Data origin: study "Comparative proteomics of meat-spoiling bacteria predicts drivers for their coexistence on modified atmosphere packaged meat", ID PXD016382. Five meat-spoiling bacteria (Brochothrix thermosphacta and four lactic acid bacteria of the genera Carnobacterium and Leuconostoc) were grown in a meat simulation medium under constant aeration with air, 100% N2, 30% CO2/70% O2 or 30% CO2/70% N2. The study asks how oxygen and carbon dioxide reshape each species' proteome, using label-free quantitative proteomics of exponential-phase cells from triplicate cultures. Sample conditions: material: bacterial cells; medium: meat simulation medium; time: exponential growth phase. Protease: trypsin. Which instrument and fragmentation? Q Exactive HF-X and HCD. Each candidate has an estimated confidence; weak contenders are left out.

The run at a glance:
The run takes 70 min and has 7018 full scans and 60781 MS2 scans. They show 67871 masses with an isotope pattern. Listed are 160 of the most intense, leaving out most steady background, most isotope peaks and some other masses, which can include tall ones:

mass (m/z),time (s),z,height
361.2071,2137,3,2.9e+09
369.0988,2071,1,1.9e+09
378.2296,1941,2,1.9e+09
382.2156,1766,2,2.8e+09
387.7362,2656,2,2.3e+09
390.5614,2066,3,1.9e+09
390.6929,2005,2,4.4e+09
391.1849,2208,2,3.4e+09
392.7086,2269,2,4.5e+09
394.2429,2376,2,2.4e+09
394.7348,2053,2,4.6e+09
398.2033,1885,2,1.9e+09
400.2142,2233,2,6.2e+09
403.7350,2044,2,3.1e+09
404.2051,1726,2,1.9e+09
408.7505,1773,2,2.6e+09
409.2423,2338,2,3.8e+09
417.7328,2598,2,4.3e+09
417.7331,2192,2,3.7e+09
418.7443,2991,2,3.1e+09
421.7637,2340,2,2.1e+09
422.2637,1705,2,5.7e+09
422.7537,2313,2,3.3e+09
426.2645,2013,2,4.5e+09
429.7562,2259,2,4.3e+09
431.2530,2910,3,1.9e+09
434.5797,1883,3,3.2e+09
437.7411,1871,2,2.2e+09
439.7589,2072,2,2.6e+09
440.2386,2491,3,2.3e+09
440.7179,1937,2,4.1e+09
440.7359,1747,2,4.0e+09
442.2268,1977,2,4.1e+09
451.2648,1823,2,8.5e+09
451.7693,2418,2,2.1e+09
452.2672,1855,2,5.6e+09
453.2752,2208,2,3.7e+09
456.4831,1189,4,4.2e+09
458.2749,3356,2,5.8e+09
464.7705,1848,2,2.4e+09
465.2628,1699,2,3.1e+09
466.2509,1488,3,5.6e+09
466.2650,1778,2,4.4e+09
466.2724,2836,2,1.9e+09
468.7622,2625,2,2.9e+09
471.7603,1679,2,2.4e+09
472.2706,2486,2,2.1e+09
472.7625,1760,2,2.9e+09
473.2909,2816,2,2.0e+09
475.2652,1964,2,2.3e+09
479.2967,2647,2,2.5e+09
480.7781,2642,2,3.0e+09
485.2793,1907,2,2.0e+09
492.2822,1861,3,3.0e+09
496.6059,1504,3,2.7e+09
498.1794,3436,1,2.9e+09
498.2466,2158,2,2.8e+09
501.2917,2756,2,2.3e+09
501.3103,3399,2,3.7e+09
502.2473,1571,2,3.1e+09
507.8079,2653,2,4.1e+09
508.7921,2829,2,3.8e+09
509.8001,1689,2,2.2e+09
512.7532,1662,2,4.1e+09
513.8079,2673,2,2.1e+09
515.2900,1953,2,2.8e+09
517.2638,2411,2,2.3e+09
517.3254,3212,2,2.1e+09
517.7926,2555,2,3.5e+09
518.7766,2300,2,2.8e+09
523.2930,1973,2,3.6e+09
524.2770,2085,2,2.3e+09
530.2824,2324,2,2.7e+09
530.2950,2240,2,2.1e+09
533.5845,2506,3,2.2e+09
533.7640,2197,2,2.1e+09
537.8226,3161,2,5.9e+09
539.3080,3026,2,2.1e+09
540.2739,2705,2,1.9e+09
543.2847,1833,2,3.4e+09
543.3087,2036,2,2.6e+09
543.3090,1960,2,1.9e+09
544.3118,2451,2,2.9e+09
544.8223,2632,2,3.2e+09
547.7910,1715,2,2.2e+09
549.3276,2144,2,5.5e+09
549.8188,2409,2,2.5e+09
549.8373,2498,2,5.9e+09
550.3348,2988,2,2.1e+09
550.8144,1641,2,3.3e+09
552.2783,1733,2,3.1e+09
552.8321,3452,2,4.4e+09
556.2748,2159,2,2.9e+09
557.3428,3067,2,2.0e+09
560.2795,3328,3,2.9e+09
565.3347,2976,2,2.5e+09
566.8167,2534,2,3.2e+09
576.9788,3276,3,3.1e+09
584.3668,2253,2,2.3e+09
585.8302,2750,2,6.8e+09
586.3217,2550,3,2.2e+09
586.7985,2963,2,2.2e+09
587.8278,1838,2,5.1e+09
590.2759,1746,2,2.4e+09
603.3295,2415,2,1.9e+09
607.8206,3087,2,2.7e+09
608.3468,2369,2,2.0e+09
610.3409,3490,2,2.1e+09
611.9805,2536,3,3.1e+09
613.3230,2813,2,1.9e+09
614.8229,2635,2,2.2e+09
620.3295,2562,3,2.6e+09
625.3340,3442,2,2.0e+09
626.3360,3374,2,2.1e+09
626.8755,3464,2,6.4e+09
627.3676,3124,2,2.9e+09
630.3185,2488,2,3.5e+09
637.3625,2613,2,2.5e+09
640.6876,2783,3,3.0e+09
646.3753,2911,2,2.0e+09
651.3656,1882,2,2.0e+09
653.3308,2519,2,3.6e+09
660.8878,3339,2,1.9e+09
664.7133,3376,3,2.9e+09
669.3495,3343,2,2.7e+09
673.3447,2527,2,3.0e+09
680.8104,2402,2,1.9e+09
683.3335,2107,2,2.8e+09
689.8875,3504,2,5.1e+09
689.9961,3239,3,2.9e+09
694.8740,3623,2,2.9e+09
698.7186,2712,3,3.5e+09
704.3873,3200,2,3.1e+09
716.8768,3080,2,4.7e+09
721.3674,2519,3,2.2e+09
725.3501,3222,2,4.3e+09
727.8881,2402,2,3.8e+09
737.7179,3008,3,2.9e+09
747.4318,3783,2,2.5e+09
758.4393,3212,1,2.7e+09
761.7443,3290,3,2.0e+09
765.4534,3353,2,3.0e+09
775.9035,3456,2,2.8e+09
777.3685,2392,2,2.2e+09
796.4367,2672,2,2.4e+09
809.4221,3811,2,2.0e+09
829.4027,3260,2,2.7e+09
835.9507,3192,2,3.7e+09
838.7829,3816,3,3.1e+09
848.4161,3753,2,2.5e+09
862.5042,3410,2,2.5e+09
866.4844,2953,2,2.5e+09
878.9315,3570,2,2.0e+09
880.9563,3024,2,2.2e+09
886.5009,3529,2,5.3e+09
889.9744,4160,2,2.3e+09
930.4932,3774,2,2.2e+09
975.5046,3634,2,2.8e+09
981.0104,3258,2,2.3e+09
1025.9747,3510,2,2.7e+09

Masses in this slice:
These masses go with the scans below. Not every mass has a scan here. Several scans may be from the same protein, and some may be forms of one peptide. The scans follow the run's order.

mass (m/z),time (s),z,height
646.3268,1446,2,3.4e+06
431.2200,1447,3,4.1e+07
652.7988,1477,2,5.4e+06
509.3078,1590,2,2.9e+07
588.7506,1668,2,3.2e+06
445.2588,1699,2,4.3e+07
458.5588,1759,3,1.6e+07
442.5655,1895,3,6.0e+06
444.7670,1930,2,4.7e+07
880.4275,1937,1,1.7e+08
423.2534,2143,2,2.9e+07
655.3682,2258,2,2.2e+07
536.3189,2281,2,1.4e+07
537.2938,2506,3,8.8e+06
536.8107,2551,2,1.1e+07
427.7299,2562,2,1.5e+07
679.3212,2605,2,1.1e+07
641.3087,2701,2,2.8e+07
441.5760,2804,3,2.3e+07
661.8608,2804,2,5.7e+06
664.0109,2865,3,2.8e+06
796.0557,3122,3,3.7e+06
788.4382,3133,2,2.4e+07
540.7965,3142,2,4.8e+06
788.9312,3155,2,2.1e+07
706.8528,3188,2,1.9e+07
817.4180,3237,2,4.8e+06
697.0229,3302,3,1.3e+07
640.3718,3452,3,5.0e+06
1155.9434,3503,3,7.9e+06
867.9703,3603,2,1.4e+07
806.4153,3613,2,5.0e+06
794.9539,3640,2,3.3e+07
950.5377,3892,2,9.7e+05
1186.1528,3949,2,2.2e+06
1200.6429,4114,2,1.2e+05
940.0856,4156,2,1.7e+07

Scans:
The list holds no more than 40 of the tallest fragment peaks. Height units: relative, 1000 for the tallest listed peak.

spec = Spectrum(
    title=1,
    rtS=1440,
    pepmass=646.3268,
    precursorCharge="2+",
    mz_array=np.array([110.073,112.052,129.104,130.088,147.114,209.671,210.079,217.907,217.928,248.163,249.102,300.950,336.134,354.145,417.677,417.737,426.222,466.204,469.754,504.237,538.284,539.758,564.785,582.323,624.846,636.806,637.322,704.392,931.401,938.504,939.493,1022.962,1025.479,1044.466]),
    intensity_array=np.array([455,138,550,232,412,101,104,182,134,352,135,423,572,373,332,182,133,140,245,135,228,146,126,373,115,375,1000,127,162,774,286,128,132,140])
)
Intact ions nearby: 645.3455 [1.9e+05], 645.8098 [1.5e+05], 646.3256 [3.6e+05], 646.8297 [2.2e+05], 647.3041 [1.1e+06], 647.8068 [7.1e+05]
Peak annotations: 147.11 y1, 248.16 y2, 704.39 y6, 938.50 y8, 469.75 y8^2, 538.28 y9^2, 354.15 b3, 931.40 b8, 466.20 b8^2, 129.10 y1-H2O, 130.09 y1-NH3, 336.13 b3-H2O, 637.32 parent-H2O^2, 110.07 imm. H
ID: ESHPHDVEITK
Confidence in the match: 99%

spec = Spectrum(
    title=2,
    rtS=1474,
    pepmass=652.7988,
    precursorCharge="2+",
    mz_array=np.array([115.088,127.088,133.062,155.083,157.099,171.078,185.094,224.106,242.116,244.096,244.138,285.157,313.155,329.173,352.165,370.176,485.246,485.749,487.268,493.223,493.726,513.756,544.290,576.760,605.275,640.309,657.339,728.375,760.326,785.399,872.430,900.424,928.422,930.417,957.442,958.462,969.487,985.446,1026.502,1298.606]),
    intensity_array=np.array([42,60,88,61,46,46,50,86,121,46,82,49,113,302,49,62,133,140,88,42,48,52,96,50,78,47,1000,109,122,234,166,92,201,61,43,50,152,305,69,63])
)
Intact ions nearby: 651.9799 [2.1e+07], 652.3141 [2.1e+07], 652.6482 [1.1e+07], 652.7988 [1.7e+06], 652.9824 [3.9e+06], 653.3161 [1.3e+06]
Peak annotations: 133.06 y1, 785.40 b6, 244.10 y2-H2O
ID: KHYLNEEEEN
Confidence in the match: 60%

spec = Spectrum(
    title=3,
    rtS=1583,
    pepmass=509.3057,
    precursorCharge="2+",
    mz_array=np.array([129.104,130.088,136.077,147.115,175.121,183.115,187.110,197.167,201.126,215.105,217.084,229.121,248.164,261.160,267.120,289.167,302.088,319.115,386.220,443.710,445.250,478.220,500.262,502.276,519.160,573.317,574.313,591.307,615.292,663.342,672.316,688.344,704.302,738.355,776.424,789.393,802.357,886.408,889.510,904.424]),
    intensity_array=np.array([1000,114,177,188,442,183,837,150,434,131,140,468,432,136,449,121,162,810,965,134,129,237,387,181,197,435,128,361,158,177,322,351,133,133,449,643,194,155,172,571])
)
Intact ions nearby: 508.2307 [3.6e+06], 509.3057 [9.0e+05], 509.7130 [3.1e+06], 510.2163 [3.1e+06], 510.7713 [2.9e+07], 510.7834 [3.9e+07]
Peak annotations: 147.12 y1, 261.16 y2, 663.34 y6, 776.42 y7, 889.51 y8, 129.10 y1-H2O, 130.09 y1-NH3
ID: KIISDTVNK
Confidence in the match: 90%
Further peaks fit a co-eluting peptide: IDTDANNVR, charge 2, m/z 509.25; its peaks: 175.12 y1, 229.12 b2, 502.28 y4, 573.32 y5, 688.34 y6, 789.39 y7, 904.42 y8

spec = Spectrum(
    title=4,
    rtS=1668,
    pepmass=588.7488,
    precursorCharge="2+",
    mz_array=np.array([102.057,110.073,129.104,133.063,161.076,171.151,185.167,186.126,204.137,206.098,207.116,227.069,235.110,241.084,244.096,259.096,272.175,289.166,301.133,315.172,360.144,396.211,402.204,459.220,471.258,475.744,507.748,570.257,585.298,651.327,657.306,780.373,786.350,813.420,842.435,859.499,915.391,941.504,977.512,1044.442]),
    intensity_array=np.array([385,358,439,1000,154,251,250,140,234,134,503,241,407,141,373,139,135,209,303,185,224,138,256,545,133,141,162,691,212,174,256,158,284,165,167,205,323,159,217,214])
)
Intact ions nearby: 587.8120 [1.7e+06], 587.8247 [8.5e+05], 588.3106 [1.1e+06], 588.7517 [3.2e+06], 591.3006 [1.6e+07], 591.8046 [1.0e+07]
Peak annotations: 133.06 y1, 301.13 b2, 657.31 b5, 786.35 b6, 915.39 b7, 1044.44 b8, 244.10 y2-H2O, 396.21 b3-H2O, 102.06 imm. E, 110.07 imm. H
ID: HYLNEEEEN
Confidence in the match: 98%

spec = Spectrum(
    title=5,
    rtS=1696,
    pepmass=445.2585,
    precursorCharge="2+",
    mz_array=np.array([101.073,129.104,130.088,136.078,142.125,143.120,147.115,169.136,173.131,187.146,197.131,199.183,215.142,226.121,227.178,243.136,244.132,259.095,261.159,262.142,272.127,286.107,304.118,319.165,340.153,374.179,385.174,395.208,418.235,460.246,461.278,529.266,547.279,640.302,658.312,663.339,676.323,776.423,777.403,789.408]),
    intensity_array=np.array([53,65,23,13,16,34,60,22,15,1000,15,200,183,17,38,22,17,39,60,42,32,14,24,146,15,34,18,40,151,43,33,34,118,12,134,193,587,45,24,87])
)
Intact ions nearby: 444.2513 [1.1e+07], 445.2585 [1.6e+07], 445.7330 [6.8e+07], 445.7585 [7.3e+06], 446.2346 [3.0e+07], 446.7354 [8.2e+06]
Compared with scan 3, this peptide measures about 128.09 Da lighter. The peaks in common include that scan's y1, y2, y6 and y7.
Peak annotations: 147.12 y1, 261.16 y2, 461.28 y4, 663.34 y6, 776.42 y7, 227.18 b2, 129.10 y1-H2O, 130.09 y1-NH3, 244.13 y2-NH3, 199.18 a2
ID: IISDTVNK
Confidence in the match: 99%

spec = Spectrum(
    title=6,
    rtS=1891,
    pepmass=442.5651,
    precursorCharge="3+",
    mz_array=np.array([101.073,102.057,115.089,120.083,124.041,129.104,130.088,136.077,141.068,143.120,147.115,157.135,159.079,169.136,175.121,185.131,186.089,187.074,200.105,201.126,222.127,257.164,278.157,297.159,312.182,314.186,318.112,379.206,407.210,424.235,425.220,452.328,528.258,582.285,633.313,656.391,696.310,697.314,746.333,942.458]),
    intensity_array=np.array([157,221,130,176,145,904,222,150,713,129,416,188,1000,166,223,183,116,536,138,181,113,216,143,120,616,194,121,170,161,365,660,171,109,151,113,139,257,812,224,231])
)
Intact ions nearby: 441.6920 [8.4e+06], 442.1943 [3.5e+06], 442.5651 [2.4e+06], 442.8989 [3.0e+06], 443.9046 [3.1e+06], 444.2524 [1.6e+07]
Peak annotations: 175.12 y1, 312.18 y2, 528.26 y4, 746.33 y6, 942.46 y8, 185.13 b2, 157.14 a2, 101.07 imm. Q
ID: IAAQPVSMTDHR
Confidence in the match: 99%

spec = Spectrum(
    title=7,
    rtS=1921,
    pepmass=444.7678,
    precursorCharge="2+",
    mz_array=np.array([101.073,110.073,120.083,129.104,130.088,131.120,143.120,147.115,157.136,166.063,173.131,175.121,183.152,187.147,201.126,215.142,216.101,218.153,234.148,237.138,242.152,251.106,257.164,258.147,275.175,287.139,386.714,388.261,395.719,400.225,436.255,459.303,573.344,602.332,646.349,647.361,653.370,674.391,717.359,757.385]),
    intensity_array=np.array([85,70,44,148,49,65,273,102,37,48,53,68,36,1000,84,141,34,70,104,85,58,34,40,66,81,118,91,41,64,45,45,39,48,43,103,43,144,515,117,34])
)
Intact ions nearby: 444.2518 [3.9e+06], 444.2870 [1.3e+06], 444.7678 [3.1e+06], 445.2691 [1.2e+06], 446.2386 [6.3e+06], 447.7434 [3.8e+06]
Peak annotations: 147.12 y1, 275.18 y2, 388.26 y3, 459.30 y4, 573.34 y5, 674.39 y6, 215.14 b2, 129.10 y1-H2O, 130.09 y1-NH3, 257.16 y2-H2O, 258.15 y2-NH3, 187.15 a2, 436.26 parent-NH3^2, 216.10 internal-TN, 242.15 internal-LQ, 287.14 internal-TNA, 400.23 internal-ITNA, 101.07 imm. Q
ID: TITNALQK
Confidence in the match: 99%

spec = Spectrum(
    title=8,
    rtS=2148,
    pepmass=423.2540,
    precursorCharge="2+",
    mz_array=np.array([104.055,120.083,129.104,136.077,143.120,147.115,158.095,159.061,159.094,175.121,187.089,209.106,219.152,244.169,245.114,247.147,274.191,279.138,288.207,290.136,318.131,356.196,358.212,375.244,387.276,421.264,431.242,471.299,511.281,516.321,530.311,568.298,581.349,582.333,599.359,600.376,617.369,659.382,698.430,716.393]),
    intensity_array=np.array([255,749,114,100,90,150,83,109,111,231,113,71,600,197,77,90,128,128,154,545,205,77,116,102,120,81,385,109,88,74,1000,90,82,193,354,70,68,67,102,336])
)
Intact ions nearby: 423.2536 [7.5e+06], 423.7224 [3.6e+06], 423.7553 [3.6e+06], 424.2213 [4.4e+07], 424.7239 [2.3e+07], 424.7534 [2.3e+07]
Peak annotations: 147.12 y1, 244.17 y2, 358.21 y3, 471.30 y4, 599.36 y5, 698.43 y6, 247.15 b2, 129.10 y1-H2O, 582.33 y5-NH3, 219.15 a2, 356.20 internal-QIN, 120.08 imm. F
ID: FVQINPK
Confidence in the match: 99%

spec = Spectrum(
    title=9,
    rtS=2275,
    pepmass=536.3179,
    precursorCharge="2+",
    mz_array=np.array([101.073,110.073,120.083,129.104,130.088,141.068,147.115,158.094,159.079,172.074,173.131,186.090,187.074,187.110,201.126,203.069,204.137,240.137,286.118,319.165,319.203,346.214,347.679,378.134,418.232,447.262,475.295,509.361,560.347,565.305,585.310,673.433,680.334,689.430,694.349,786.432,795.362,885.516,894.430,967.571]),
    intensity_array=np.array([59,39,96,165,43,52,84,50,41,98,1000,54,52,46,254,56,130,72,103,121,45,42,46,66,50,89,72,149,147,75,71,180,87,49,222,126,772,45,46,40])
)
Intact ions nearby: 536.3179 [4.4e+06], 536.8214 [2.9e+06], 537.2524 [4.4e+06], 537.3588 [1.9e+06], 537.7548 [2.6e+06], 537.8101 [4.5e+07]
Peak annotations: 147.12 y1, 346.21 y3, 447.26 y4, 560.35 y5, 673.43 y6, 172.07 b2, 286.12 b3, 129.10 y1-H2O, 130.09 y1-NH3, 101.07 imm. Q
ID: NGNIILTAQK
Confidence in the match: 99%

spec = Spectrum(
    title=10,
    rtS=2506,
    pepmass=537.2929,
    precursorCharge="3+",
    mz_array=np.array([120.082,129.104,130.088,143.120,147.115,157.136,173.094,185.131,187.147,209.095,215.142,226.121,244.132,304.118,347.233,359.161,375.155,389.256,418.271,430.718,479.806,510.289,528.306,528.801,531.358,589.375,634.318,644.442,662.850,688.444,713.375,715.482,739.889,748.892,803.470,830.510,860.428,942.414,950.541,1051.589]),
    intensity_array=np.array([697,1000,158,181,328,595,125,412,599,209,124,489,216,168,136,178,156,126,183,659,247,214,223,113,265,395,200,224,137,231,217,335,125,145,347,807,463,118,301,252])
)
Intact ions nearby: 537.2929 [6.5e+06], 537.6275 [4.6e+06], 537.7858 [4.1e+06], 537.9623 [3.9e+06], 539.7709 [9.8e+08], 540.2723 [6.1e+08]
Peak annotations: 147.12 y1, 389.26 y3, 589.38 y5, 688.44 y6, 803.47 y7, 950.54 y8, 1051.59 y9, 662.85 y12^2, 713.38 y13^2, 748.89 y14^2, 185.13 b2, 129.10 y1-H2O, 130.09 y1-NH3, 739.89 y14-H2O^2, 157.14 a2, 304.12 internal-TSD, 375.16 internal-ATSD, 120.08 imm. F
ID: IATSDATFDVSLNKK
Confidence in the match: 99%

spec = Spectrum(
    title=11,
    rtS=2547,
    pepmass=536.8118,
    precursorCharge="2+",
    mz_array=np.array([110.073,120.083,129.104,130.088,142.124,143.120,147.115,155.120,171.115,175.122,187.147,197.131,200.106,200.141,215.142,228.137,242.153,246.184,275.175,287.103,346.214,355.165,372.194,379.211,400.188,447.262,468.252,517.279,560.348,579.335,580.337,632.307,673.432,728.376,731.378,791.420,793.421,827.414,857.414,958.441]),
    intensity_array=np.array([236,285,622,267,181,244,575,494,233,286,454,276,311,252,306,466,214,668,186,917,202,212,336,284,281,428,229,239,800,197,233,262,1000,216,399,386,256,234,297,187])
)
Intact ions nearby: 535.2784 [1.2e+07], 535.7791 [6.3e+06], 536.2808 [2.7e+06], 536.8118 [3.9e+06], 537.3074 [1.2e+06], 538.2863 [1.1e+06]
Against scan 9, this peptide measures about 0.99 Da heavier. Shared peaks include that scan's y1, y3, y4, y5 and y6. Moved by the same mass: scan 9's b3 to 287.10.
Peak annotations: 147.12 y1, 275.18 y2, 346.21 y3, 447.26 y4, 560.35 y5, 673.43 y6, 287.10 b3, 400.19 b4, 129.10 y1-H2O, 130.09 y1-NH3, 372.19 a4
ID: N[Deamidated]GNIILTAQK
Confidence in the match: 90%
Other candidates: NGN[Deamidated]IILTAQK - 10%
Too few site-determining ions to place the modification firmly.

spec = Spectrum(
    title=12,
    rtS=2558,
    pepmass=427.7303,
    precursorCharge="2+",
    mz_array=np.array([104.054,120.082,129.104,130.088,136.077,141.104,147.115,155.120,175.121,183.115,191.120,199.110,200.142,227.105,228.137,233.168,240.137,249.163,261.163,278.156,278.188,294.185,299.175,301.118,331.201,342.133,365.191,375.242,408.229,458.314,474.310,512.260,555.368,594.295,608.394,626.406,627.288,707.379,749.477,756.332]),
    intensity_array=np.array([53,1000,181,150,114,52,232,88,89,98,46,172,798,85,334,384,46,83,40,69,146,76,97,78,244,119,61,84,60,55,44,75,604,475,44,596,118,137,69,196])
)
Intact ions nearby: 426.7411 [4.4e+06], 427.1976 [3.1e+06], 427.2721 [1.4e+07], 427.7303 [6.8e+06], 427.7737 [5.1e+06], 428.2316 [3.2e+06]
Peak annotations: 147.12 y1, 294.19 y2, 408.23 y3, 594.30 y5, 707.38 y6, 261.16 b2, 129.10 y1-H2O, 130.09 y1-NH3, 233.17 a2, 301.12 internal-GEN, 120.08 imm. F
ID: FLGENFK
Confidence in the match: 99%

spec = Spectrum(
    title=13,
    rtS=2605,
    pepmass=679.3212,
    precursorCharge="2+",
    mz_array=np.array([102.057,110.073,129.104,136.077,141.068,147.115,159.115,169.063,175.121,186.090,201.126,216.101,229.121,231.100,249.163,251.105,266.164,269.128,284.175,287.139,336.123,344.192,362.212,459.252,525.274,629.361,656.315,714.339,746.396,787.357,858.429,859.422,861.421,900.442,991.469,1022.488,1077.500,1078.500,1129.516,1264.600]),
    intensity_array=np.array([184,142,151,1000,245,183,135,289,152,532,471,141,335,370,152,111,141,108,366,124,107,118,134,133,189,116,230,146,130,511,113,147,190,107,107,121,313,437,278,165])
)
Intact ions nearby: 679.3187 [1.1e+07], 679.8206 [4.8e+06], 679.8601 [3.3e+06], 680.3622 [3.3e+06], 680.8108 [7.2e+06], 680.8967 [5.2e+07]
Peak annotations: 147.12 y1, 362.21 y4, 525.27 y5, 656.32 y6, 787.36 y7, 900.44 y8, 1129.52 y10, 229.12 b2, 129.10 y1-H2O, 201.13 a2, 216.10 internal-GSA, 102.06 imm. E, 136.08 imm. Y
ID: VEDNIMMYGSAK
Confidence in the match: 99%

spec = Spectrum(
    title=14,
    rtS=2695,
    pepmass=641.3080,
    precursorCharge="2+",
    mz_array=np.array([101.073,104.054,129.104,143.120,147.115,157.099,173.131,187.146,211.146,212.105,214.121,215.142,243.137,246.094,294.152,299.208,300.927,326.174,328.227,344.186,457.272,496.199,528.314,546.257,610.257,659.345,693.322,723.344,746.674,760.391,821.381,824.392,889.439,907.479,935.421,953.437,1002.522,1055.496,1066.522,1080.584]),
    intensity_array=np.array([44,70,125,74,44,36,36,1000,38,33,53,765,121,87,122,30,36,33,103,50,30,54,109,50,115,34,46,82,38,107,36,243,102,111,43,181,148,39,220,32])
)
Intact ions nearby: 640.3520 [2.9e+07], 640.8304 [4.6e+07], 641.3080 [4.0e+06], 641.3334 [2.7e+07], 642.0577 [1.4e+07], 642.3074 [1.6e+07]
Peak annotations: 147.12 y1, 907.48 y7, 246.09 b2, 129.10 y1-H2O, 104.05 imm. M
ID: MNEPNSLWYK
Confidence in the match: 90%

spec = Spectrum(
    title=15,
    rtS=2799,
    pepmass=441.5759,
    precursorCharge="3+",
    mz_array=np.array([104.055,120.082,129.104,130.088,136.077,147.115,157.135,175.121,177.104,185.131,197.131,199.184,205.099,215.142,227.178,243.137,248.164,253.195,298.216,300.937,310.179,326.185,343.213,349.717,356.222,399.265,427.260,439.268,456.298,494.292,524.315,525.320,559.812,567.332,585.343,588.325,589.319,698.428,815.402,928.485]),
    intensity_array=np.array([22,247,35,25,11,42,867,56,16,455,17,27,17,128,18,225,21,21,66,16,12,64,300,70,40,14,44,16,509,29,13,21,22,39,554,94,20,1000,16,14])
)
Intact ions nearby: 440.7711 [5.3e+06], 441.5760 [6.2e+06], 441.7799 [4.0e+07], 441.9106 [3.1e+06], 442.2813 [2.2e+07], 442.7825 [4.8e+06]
Peak annotations: 147.12 y1, 248.16 y2, 494.29 y8^2, 559.81 y9^2, 588.33 y10^2, 205.10 b2, 129.10 y1-H2O, 130.09 y1-NH3, 177.10 a2, 104.06 imm. M, 120.08 imm. F
ID: FGMMLRPEITK
Confidence in the match: 90%
Further peaks fit a co-eluting peptide: AILELPAR, charge 2, m/z 441.78; its peaks: 175.12 y1, 185.13 b2, 298.22 b3, 343.21 y3, 427.26 b4, 456.30 y4, 585.34 y5, 698.43 y6

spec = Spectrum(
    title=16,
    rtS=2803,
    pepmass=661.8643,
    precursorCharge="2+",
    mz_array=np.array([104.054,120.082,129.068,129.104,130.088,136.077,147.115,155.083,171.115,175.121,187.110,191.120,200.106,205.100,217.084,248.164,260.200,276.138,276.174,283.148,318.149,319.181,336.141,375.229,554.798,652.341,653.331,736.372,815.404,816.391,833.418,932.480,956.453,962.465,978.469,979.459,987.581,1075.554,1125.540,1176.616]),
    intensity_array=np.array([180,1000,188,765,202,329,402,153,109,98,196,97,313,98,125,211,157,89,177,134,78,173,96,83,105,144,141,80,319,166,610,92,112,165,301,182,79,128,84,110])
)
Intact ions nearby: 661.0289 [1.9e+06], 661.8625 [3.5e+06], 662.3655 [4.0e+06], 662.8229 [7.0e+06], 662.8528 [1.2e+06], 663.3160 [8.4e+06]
The same neutral mass as scan 15, in a different charge state and at about the same time. Recurring here: that scan's b2, y1 and y2.
Peak annotations: 147.12 y1, 248.16 y2, 987.58 y8, 205.10 b2, 336.14 b3, 736.37 b6, 833.42 b7, 962.47 b8, 1075.55 b9, 1176.62 b10, 129.10 y1-H2O, 130.09 y1-NH3, 816.39 b7-NH3, 104.05 imm. M, 120.08 imm. F
ID: FGMMLRPEITK
Confidence in the match: 90%
Further peaks fit a co-eluting peptide: AGAFYYYNDIK, charge 2, m/z 662.82; its peaks: 129.07 b2, 200.11 b3, 260.20 y2, 375.23 y3, 652.34 y5, 815.40 y6, 978.47 y7, 1125.54 y8

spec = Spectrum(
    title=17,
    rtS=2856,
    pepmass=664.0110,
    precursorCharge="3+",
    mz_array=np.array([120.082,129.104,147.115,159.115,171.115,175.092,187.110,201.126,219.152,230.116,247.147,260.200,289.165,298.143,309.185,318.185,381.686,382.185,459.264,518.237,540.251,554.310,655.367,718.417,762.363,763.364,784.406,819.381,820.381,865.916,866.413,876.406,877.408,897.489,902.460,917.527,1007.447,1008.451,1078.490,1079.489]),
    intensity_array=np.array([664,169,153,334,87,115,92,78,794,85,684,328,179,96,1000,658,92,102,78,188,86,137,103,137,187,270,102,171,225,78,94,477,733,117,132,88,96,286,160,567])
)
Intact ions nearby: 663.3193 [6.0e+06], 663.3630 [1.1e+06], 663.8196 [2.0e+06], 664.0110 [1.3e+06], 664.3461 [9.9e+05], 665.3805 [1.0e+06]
Peak annotations: 147.12 y1, 260.20 y2, 917.53 y8, 459.26 y8^2, 902.46 y15^2, 187.11 b2, 865.92 b15^2, 129.10 y1-H2O, 159.12 a2, 120.08 imm. F, 866.41 b15^2 iso1
ID: SVDVDHEKYPNAFLDLK
Confidence in the match: 90%
Further peaks fit a co-eluting peptide: FVAMGGPFGGDGGR, charge 2, m/z 662.82; its peaks: 247.15 b2, 289.17 y3, 318.19 b3, 518.24 y6, 762.36 y8, 819.38 y9, 876.41 y10, 1007.45 y11, 1078.49 y12

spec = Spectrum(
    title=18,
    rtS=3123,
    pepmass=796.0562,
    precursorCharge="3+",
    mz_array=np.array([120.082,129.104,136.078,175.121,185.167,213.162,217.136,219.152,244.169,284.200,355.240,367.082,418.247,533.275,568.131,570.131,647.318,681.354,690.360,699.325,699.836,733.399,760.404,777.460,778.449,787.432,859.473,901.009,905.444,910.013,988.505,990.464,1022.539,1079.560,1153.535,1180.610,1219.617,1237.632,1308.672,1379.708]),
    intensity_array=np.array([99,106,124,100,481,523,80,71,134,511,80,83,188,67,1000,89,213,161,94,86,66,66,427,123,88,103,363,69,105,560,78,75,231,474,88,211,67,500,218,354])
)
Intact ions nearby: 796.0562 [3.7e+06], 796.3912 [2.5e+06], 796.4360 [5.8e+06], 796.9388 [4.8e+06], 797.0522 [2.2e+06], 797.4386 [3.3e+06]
Peak annotations: 990.46 y8, 1153.54 y9, 699.33 y11^2, 988.51 b9, 905.44 b16^2, 129.10 y1-H2O, 120.08 imm. F, 136.08 imm. Y
ID: KIQDSVN[Deamidated]TTPFYDGEINWEK picked at isotope +1
Confidence in the match: 40%
Other candidates: KIQ[Deamidated]DSVNTTPFYDGEINWEK picked at isotope +1 - 10%

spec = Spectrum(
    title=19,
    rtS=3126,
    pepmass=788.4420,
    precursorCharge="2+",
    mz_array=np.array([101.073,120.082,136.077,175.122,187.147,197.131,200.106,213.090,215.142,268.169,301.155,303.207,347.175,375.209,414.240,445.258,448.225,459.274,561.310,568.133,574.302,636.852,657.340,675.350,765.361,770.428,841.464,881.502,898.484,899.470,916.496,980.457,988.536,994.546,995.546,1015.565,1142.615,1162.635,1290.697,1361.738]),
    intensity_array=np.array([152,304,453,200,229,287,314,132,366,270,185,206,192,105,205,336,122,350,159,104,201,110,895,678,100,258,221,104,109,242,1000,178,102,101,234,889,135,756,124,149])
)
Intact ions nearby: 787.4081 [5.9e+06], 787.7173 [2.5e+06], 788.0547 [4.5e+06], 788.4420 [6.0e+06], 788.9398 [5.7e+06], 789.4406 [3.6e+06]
Peak annotations: 175.12 y1, 459.27 y4, 574.30 y5, 675.35 y6, 916.50 y8, 1015.57 y9, 1162.64 y10, 1290.70 y11, 1361.74 y12, 215.14 b2, 414.24 b4, 561.31 b5, 657.34 y6-H2O, 898.48 y8-H2O, 899.47 y8-NH3, 636.85 y11-H2O^2, 197.13 b2-H2O, 268.17 b3-H2O, 770.43 b7-H2O, 187.15 a2, 200.11 internal-AQ, 301.16 internal-TAQ, 347.18 internal-AQF, 375.21 internal-QFV, 448.23 internal-TAQF, 101.07 imm. Q, 120.08 imm. F
ID: LTAQFVQITDNGLR
Confidence in the match: 99%
Further peaks fit a co-eluting peptide: GALHDEAASAGYETFAIPDGVGGR, charge 3, m/z 787.72; its peaks: 445.26 y5, 765.36 b8, 841.46 y9, 980.46 b11, 988.54 y10

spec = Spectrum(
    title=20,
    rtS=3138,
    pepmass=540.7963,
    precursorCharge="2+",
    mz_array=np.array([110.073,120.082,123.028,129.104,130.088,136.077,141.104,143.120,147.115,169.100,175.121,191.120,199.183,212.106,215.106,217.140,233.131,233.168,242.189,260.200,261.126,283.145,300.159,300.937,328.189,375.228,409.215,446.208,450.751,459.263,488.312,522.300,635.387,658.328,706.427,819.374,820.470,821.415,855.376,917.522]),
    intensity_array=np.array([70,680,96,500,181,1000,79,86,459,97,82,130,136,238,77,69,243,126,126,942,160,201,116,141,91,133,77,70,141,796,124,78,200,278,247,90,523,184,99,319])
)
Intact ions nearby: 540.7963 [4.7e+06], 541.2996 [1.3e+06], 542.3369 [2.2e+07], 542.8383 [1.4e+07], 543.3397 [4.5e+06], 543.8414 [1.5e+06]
Against scan 17, this peptide measures about 909.43 Da lighter. Recurring here: that scan's y1, y2, y8 and y8^2.
Peak annotations: 147.12 y1, 260.20 y2, 375.23 y3, 488.31 y4, 635.39 y5, 706.43 y6, 820.47 y7, 917.52 y8, 459.26 y8^2, 261.13 b2, 446.21 b4, 129.10 y1-H2O, 130.09 y1-NH3, 242.19 y2-H2O, 450.75 y8-NH3^2, 233.13 a2, 212.11 internal-PN, 283.15 internal-PNA, 658.33 internal-PNAFLD, 120.08 imm. F, 136.08 imm. Y
ID: YPNAFLDLK
Confidence in the match: 99%

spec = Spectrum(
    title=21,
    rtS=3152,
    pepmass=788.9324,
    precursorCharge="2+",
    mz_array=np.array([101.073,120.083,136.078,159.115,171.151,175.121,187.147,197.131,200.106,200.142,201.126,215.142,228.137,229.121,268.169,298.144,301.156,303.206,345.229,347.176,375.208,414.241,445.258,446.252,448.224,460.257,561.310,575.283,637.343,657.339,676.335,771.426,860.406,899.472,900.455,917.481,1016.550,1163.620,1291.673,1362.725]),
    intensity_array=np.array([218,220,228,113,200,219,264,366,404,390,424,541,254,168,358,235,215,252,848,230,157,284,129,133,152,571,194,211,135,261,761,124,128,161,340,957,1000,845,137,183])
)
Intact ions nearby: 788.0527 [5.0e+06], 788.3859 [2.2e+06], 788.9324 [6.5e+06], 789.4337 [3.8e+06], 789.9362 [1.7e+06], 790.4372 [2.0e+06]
Compared with scan 19, the neutral mass is about 0.98 Da heavier. Recurring here: scan 19's b2, b4, b5 and y1. Moved by the same mass: scan 19's y4 to 460.26, y5 to 575.28, y6 to 676.34, y8 to 917.48, y9 to 1016.55.
Peak annotations: 175.12 y1, 345.23 y3, 460.26 y4, 575.28 y5, 676.34 y6, 917.48 y8, 1016.55 y9, 1163.62 y10, 1291.67 y11, 1362.73 y12, 215.14 b2, 414.24 b4, 561.31 b5, 899.47 y8-H2O, 900.46 y8-NH3, 637.34 y11-H2O^2, 197.13 b2-H2O, 268.17 b3-H2O, 187.15 a2, 200.11 internal-AQ, 200.14 internal-VQ-CO, 228.14 internal-VQ, 301.16 internal-TAQ, 347.18 internal-AQF, 375.21 internal-QFV, 448.22 internal-TAQF, 101.07 imm. Q, 120.08 imm. F
ID: LTAQFVQITDN[Deamidated]GLR
Confidence in the match: 99%

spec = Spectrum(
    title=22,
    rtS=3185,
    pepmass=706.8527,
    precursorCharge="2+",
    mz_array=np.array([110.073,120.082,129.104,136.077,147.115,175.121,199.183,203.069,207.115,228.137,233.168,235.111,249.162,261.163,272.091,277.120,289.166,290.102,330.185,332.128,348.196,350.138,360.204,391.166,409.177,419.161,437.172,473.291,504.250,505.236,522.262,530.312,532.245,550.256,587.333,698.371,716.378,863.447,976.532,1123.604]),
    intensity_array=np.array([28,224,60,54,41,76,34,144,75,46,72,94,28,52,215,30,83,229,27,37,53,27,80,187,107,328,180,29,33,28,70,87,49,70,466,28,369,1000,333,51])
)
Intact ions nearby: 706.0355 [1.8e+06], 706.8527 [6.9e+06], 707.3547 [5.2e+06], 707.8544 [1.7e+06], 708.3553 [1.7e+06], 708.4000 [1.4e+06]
Peak annotations: 175.12 y1, 289.17 y3, 360.20 y4, 473.29 y5, 530.31 y6, 587.33 y7, 716.38 y8, 863.45 y9, 976.53 y10, 1123.60 y11, 203.07 b2, 290.10 b3, 437.17 b4, 550.26 b5, 698.37 y8-H2O, 272.09 b3-H2O, 419.16 b4-H2O, 532.25 b5-H2O, 409.18 a4, 522.26 a5, 207.12 internal-SF-CO, 228.14 internal-GGL, 233.17 internal-FI-CO, 235.11 internal-SF, 261.16 internal-FI, 277.12 internal-FE, 330.19 internal-SFI-H2O, 332.13 internal-DSF-H2O, 348.20 internal-SFI, 350.14 internal-DSF, 391.17 internal-FEGG, 120.08 imm. F
ID: SDSFIFEGGLAGGR
Confidence in the match: 99%

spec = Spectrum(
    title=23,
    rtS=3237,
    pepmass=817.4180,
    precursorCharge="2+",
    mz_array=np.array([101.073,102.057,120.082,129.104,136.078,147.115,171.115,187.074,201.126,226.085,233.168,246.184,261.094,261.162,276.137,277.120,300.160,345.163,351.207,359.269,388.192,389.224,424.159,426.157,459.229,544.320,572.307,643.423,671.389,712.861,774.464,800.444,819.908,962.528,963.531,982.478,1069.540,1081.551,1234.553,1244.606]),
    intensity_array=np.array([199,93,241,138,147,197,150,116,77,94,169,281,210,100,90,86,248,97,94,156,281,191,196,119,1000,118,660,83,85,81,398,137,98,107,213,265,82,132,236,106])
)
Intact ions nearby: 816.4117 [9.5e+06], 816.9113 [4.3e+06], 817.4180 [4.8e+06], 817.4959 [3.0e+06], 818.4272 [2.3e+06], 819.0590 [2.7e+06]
Peak annotations: 147.12 y1, 246.18 y2, 982.48 y9, 1081.55 y10, 1244.61 y11, 261.16 b2, 389.22 b3, 129.10 y1-H2O, 233.17 a2, 101.07 imm. Q, 102.06 imm. E, 120.08 imm. F, 136.08 imm. Y
ID: LFQYVGESQFMGVK picked at isotope +1
Confidence in the match: 90%

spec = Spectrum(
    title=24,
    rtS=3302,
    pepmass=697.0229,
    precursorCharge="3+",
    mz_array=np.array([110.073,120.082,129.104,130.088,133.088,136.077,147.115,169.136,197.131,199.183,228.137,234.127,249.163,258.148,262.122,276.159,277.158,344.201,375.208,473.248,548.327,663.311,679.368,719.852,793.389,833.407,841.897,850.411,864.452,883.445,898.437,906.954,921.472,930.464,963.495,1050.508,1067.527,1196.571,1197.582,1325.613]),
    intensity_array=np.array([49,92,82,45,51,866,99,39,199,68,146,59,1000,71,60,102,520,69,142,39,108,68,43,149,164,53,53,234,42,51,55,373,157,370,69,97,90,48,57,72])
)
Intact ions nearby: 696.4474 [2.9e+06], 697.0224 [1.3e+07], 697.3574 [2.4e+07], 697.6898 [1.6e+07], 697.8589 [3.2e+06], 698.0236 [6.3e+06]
Peak annotations: 147.12 y1, 276.16 y2, 833.41 y7, 930.46 y8, 1067.53 y9, 1196.57 y10, 1325.61 y11, 663.31 y11^2, 719.85 y12^2, 793.39 y13^2, 850.41 y14^2, 906.95 y15^2, 963.50 y16^2, 277.16 b2, 129.10 y1-H2O, 130.09 y1-NH3, 258.15 y2-H2O, 841.90 y14-NH3^2, 249.16 a2, 228.14 internal-LN, 234.13 internal-NF-CO, 262.12 internal-NF, 375.21 internal-LNF, 110.07 imm. H, 120.08 imm. F, 136.08 imm. Y, 1197.58 y10 iso1
ID: YLLNFLEEHPNLNSEEK
Confidence in the match: 99%

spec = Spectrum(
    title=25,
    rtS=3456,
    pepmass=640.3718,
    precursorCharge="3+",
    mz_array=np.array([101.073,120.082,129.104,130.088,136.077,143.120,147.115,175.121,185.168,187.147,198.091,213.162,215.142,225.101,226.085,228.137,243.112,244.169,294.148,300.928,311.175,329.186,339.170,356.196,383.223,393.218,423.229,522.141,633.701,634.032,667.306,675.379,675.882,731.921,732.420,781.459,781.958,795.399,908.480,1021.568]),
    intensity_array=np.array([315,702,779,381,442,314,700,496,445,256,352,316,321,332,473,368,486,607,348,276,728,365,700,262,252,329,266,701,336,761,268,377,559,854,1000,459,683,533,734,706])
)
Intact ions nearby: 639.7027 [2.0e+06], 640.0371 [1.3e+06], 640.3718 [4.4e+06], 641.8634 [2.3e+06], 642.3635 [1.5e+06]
Peak annotations: 147.12 y1, 423.23 y3, 667.31 y5, 795.40 y6, 908.48 y7, 1021.57 y8, 675.38 y11^2, 731.92 y12^2, 781.46 y13^2, 243.11 b2, 356.20 b3, 129.10 y1-H2O, 130.09 y1-NH3, 225.10 b2-H2O, 226.09 b2-NH3, 339.17 b3-NH3, 101.07 a1, 633.70 parent-H2O^3, 634.03 parent-NH3^3, 185.17 internal-IV-CO, 187.15 internal-TL-CO, 213.16 internal-IV, 215.14 internal-TL, 228.14 internal-NI, 311.18 internal-LNT-H2O, 329.19 internal-LNT, 120.08 imm. F, 675.88 y11^2 iso1, 732.42 y12^2 iso1, 781.96 y13^2 iso1
ID: QNIVLNTLLLKDEFEK picked at isotope +2
Confidence in the match: 99%

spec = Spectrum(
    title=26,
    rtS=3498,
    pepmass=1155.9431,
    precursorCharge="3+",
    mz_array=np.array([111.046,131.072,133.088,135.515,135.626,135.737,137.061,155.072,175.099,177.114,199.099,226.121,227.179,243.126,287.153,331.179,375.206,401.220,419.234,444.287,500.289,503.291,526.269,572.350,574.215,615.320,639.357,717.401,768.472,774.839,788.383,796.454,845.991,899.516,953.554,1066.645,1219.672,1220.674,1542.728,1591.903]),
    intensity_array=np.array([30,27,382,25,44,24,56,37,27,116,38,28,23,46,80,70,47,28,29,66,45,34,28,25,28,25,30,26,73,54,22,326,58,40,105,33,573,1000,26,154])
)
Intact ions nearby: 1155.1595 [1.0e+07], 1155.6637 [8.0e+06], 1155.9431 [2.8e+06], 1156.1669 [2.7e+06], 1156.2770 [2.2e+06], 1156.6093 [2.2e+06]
Peak annotations: 953.55 y9, 1066.65 y10, 1591.90 y16, 796.45 y16^2, 845.99 y17^2, 574.22 b5
ID: SENNENQGLGYDQVLLVPGASNVLPHTVSLATK picked at isotope +1
Confidence in the match: 60%

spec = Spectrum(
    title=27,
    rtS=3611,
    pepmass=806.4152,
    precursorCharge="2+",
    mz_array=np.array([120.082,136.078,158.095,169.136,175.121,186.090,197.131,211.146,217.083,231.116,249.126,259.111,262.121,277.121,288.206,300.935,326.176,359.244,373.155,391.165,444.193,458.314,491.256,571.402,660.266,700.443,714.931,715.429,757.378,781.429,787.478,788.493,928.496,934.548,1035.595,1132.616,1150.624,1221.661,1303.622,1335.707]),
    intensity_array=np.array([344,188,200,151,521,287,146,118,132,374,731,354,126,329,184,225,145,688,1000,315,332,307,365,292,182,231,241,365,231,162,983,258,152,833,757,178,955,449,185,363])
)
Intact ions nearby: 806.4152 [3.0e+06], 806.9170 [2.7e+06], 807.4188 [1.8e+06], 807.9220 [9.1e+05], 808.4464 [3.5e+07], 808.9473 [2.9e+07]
Peak annotations: 175.12 y1, 288.21 y2, 359.24 y3, 458.31 y4, 571.40 y5, 700.44 y6, 787.48 y7, 934.55 y8, 1035.60 y9, 1150.62 y10, 1221.66 y11, 1335.71 y12, 277.12 b2, 391.17 b3, 158.10 y1-NH3, 1132.62 y10-H2O, 259.11 b2-H2O, 373.16 b3-H2O, 444.19 b4-H2O, 660.27 b6-H2O, 249.13 a2, 186.09 internal-NA, 217.08 internal-DT, 262.12 internal-FN, 120.08 imm. F
ID: EFNADTFSELVAIR
Confidence in the match: 99%

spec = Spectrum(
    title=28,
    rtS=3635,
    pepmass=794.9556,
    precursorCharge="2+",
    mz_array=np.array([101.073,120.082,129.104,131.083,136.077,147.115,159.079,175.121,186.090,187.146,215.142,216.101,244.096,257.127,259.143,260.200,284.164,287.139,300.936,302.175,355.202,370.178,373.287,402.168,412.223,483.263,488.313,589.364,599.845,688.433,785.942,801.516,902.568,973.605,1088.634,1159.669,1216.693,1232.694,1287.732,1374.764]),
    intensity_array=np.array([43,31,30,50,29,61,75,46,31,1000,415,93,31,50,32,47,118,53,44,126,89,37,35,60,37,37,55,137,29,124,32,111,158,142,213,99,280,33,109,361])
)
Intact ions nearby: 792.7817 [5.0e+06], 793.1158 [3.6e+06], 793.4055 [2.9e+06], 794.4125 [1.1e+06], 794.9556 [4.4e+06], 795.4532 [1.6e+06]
Peak annotations: 147.12 y1, 260.20 y2, 373.29 y3, 488.31 y4, 589.36 y5, 688.43 y6, 801.52 y7, 902.57 y8, 973.61 y9, 1088.63 y10, 1159.67 y11, 1216.69 y12, 1287.73 y13, 1374.76 y14, 215.14 b2, 302.18 b3, 129.10 y1-H2O, 599.85 y12-H2O^2, 284.16 b3-H2O, 355.20 b4-H2O, 412.22 b5-H2O, 483.26 b6-H2O, 187.15 a2, 785.94 parent-H2O^2, 131.08 internal-SA-CO, 159.08 internal-SA, 216.10 internal-SAG, 244.10 internal-GAD, 287.14 internal-SAGA
ID: TISAGADATLVTDLLK
Confidence in the match: 99%

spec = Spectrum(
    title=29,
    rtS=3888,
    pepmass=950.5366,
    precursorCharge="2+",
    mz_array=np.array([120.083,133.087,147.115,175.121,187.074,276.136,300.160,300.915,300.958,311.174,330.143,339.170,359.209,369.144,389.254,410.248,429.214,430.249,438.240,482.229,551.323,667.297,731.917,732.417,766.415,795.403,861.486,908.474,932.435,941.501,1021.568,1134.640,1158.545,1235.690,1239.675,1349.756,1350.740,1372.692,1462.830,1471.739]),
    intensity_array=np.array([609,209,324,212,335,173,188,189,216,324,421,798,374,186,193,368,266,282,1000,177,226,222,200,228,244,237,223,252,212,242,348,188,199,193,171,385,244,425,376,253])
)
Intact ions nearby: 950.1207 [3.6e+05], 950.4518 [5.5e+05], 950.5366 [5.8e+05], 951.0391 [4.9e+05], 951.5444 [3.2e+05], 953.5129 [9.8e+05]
Peak annotations: 147.12 y1, 667.30 y5, 795.40 y6, 908.47 y7, 1021.57 y8, 1134.64 y9, 1235.69 y10, 1349.76 y11, 1462.83 y12, 731.92 y12^2, 339.17 b3, 438.24 b4, 551.32 b5, 766.42 b7, 861.49 b8-H2O, 311.17 a3, 120.08 imm. F, 732.42 y12^2 iso1
ID: [Gln->pyro-Glu]-QNIVLNTLLLKDEFEK
Confidence in the match: 99%
Further peaks fit a co-eluting peptide: NSGAVVTLDTLFSTMSEK, charge 2, m/z 950.48; its peaks: 330.14 b4, 429.21 b5, 1158.55 y10, 1471.74 y13

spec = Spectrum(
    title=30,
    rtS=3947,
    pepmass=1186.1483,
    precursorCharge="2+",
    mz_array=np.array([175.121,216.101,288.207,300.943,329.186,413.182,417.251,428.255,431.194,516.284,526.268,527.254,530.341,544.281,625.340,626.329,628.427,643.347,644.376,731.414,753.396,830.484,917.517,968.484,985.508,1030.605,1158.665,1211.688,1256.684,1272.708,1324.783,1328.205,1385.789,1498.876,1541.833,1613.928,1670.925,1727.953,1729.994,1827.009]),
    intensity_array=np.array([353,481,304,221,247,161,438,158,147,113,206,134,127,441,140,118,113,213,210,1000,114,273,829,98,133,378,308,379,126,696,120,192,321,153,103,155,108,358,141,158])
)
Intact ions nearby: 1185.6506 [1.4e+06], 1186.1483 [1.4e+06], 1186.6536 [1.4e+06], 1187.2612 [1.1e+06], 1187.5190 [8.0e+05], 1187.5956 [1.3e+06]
Peak annotations: 175.12 y1, 288.21 y2, 417.25 y3, 530.34 y4, 644.38 y5, 731.41 y6, 830.48 y7, 917.52 y8, 1030.61 y9, 1158.67 y10, 1272.71 y11, 1385.79 y12, 1498.88 y13, 1727.95 y15, 1827.01 y16, 216.10 b2, 431.19 b4, 544.28 b5, 643.35 b6, 985.51 b9, 413.18 b4-H2O, 526.27 b5-H2O, 527.25 b5-NH3, 625.34 b6-H2O, 626.33 b6-NH3, 968.48 b9-NH3, 516.28 a5, 329.19 internal-SQL, 428.26 internal-SQLV
ID: SQSQLVNDLINQLSVSNIEIR picked at isotope +1
Confidence in the match: 99%

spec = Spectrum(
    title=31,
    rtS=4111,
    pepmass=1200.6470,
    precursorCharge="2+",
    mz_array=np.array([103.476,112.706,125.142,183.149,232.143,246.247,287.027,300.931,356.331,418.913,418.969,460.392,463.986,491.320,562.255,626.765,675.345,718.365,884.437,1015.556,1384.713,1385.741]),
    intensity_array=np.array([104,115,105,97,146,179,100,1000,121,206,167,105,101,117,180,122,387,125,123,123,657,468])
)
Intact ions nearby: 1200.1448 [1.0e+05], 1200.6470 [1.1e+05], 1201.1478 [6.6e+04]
Peak annotations: 232.14 y2, 1384.71 y14, 562.26 b5, 675.35 b6, 1015.56 b9
ID: LADDFILNIPIIAEAN[Deamidated]GVATDGR picked at isotope +1
Confidence in the match: 60%

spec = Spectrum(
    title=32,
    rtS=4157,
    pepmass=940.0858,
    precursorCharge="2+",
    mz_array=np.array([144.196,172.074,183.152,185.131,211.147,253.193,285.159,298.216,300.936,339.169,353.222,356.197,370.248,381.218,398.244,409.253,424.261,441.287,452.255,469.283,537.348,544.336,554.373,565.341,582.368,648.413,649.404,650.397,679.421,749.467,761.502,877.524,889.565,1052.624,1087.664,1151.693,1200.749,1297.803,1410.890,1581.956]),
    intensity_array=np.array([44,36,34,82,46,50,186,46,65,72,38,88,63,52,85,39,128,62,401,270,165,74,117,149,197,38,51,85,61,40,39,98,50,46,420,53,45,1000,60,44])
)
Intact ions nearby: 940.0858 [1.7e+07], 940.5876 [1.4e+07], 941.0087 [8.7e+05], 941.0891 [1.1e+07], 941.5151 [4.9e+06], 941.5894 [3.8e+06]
Peak annotations: 409.25 y3, 650.40 y5, 749.47 y6, 877.52 y8, 1087.66 y10, 544.34 y10^2, 1200.75 y11, 1297.80 y12, 649.40 y12^2, 1410.89 y13, 1581.96 y15, 185.13 b2, 298.22 b3, 469.28 b5, 582.37 b6, 679.42 b7, 889.57 b9, 452.26 b5-NH3, 565.34 b6-NH3, 441.29 a5, 554.37 a6, 172.07 internal-GN, 183.15 internal-LP-CO, 211.15 internal-LP, 285.16 internal-IGN, 356.20 internal-AIGN, 398.24 internal-IGNL
ID: LAIGNLPLPIGAVLQYVK
Confidence in the match: 99%

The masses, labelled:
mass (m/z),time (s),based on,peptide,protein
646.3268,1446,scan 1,ESHPHDVEITK,IMP dehydrogenase (A0AB35FZQ5)
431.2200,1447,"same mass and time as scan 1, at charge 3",ESHPHDVEITK,IMP dehydrogenase (A0AB35FZQ5)
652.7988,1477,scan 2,KHYLNEEEEN (uncertain),"Uncharacterized protein (A0AB35G092), if the peptide is right"
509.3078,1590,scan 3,KIISDTVNK,Bacteriocin immunity protein (A0AB35FYX0)
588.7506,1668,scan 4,HYLNEEEEN,Uncharacterized protein (A0AB35G092)
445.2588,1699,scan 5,IISDTVNK,Bacteriocin immunity protein (A0AB35FYX0)
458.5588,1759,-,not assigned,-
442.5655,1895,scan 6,IAAQPVSMTDHR,YpmS family protein (A0AB35FZM0)
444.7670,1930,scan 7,TITNALQK,Bacteriocin immunity protein (A0AB35FYX0)
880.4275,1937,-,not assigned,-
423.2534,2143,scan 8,FVQINPK,YpmS family protein (A0AB35FZM0)
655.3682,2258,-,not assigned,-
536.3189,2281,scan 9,NGNIILTAQK,YpmS family protein (A0AB35FZM0)
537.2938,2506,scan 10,IATSDATFDVSLNKK,YpmS family protein (A0AB35FZM0)
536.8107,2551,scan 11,N[Deamidated]GNIILTAQK (site uncertain),YpmS family protein (A0AB35FZM0)
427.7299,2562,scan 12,FLGENFK,YpmS family protein (A0AB35FZM0)
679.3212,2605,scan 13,VEDNIMMYGSAK,YpmS family protein (A0AB35FZM0)
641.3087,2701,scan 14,MNEPNSLWYK,Bacteriocin immunity protein (A0AB35FYX0)
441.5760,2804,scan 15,FGMMLRPEITK,YpmS family protein (A0AB35FZM0)
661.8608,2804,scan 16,FGMMLRPEITK,YpmS family protein (A0AB35FZM0)
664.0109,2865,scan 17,SVDVDHEKYPNAFLDLK,IMP dehydrogenase (A0AB35FZQ5)
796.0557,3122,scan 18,KIQDSVN[Deamidated]TTPFYDGEINWEK picked at isotope +1 (only a guess),"Epimerase (A0AB35FYQ8), if the peptide is right"
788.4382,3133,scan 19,LTAQFVQITDNGLR,IMP dehydrogenase (A0AB35FZQ5)
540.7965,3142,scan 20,YPNAFLDLK,IMP dehydrogenase (A0AB35FZQ5)
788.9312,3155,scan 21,LTAQFVQITDN[Deamidated]GLR,IMP dehydrogenase (A0AB35FZQ5)
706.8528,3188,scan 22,SDSFIFEGGLAGGR,YpmS family protein (A0AB35FZM0)
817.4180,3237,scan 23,LFQYVGESQFMGVK picked at isotope +1,Epimerase (A0AB35FYQ8)
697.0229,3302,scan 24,YLLNFLEEHPNLNSEEK,Bacteriocin immunity protein (A0AB35FYX0)
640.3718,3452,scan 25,QNIVLNTLLLKDEFEK picked at isotope +2,Epimerase (A0AB35FYQ8)
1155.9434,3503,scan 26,SENNENQGLGYDQVLLVPGASNVLPHTVSLATK picked at isotope +1 (uncertain),"IMP dehydrogenase (A0AB35FZQ5), if the peptide is right"
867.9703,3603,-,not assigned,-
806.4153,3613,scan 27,EFNADTFSELVAIR,a variant or close relative of Epimerase (A0AB35FYQ8)
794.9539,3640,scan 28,TISAGADATLVTDLLK,IMP dehydrogenase (A0AB35FZQ5)
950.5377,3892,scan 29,[Gln->pyro-Glu]-QNIVLNTLLLKDEFEK,Epimerase (A0AB35FYQ8)
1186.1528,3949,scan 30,SQSQLVNDLINQLSVSNIEIR picked at isotope +1,Epimerase (A0AB35FYQ8)
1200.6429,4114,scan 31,LADDFILNIPIIAEAN[Deamidated]GVATDGR picked at isotope +1 (uncertain),"IMP dehydrogenase (A0AB35FZQ5), if the peptide is right"
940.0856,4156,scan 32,LAIGNLPLPIGAVLQYVK,YpmS family protein (A0AB35FZM0)

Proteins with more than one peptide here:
- Scans 1, 17, 19, 20, 21 and 28: 5 peptides of IMP dehydrogenase (KII88_04455, A0AB35FZQ5). These scans cover residues 88-104, 235-250 and 295-319 of its 326 residues. Scans 26 and 31 may belong here too.
- Scans 3, 5, 7, 14 and 24: 5 peptides of Bacteriocin immunity protein (KII88_04630, A0AB35FYX0). These scans cover residues 9-44 and 48-55 of its 90 residues.
- Scans 6, 8, 9, 10, 11, 12, 13, 15, 16, 22 and 32: 9 peptides of YpmS family protein (KII88_06220, A0AB35FZM0). These scans cover residues 40-51, 54-68, 90-147, 155-161 and 189-202 of its 203 residues.
- Scans 23, 25, 27, 29 and 30: 4 peptides of Epimerase (KII88_04610, A0AB35FYQ8) or of its close relatives. Scan 18 may belong here too.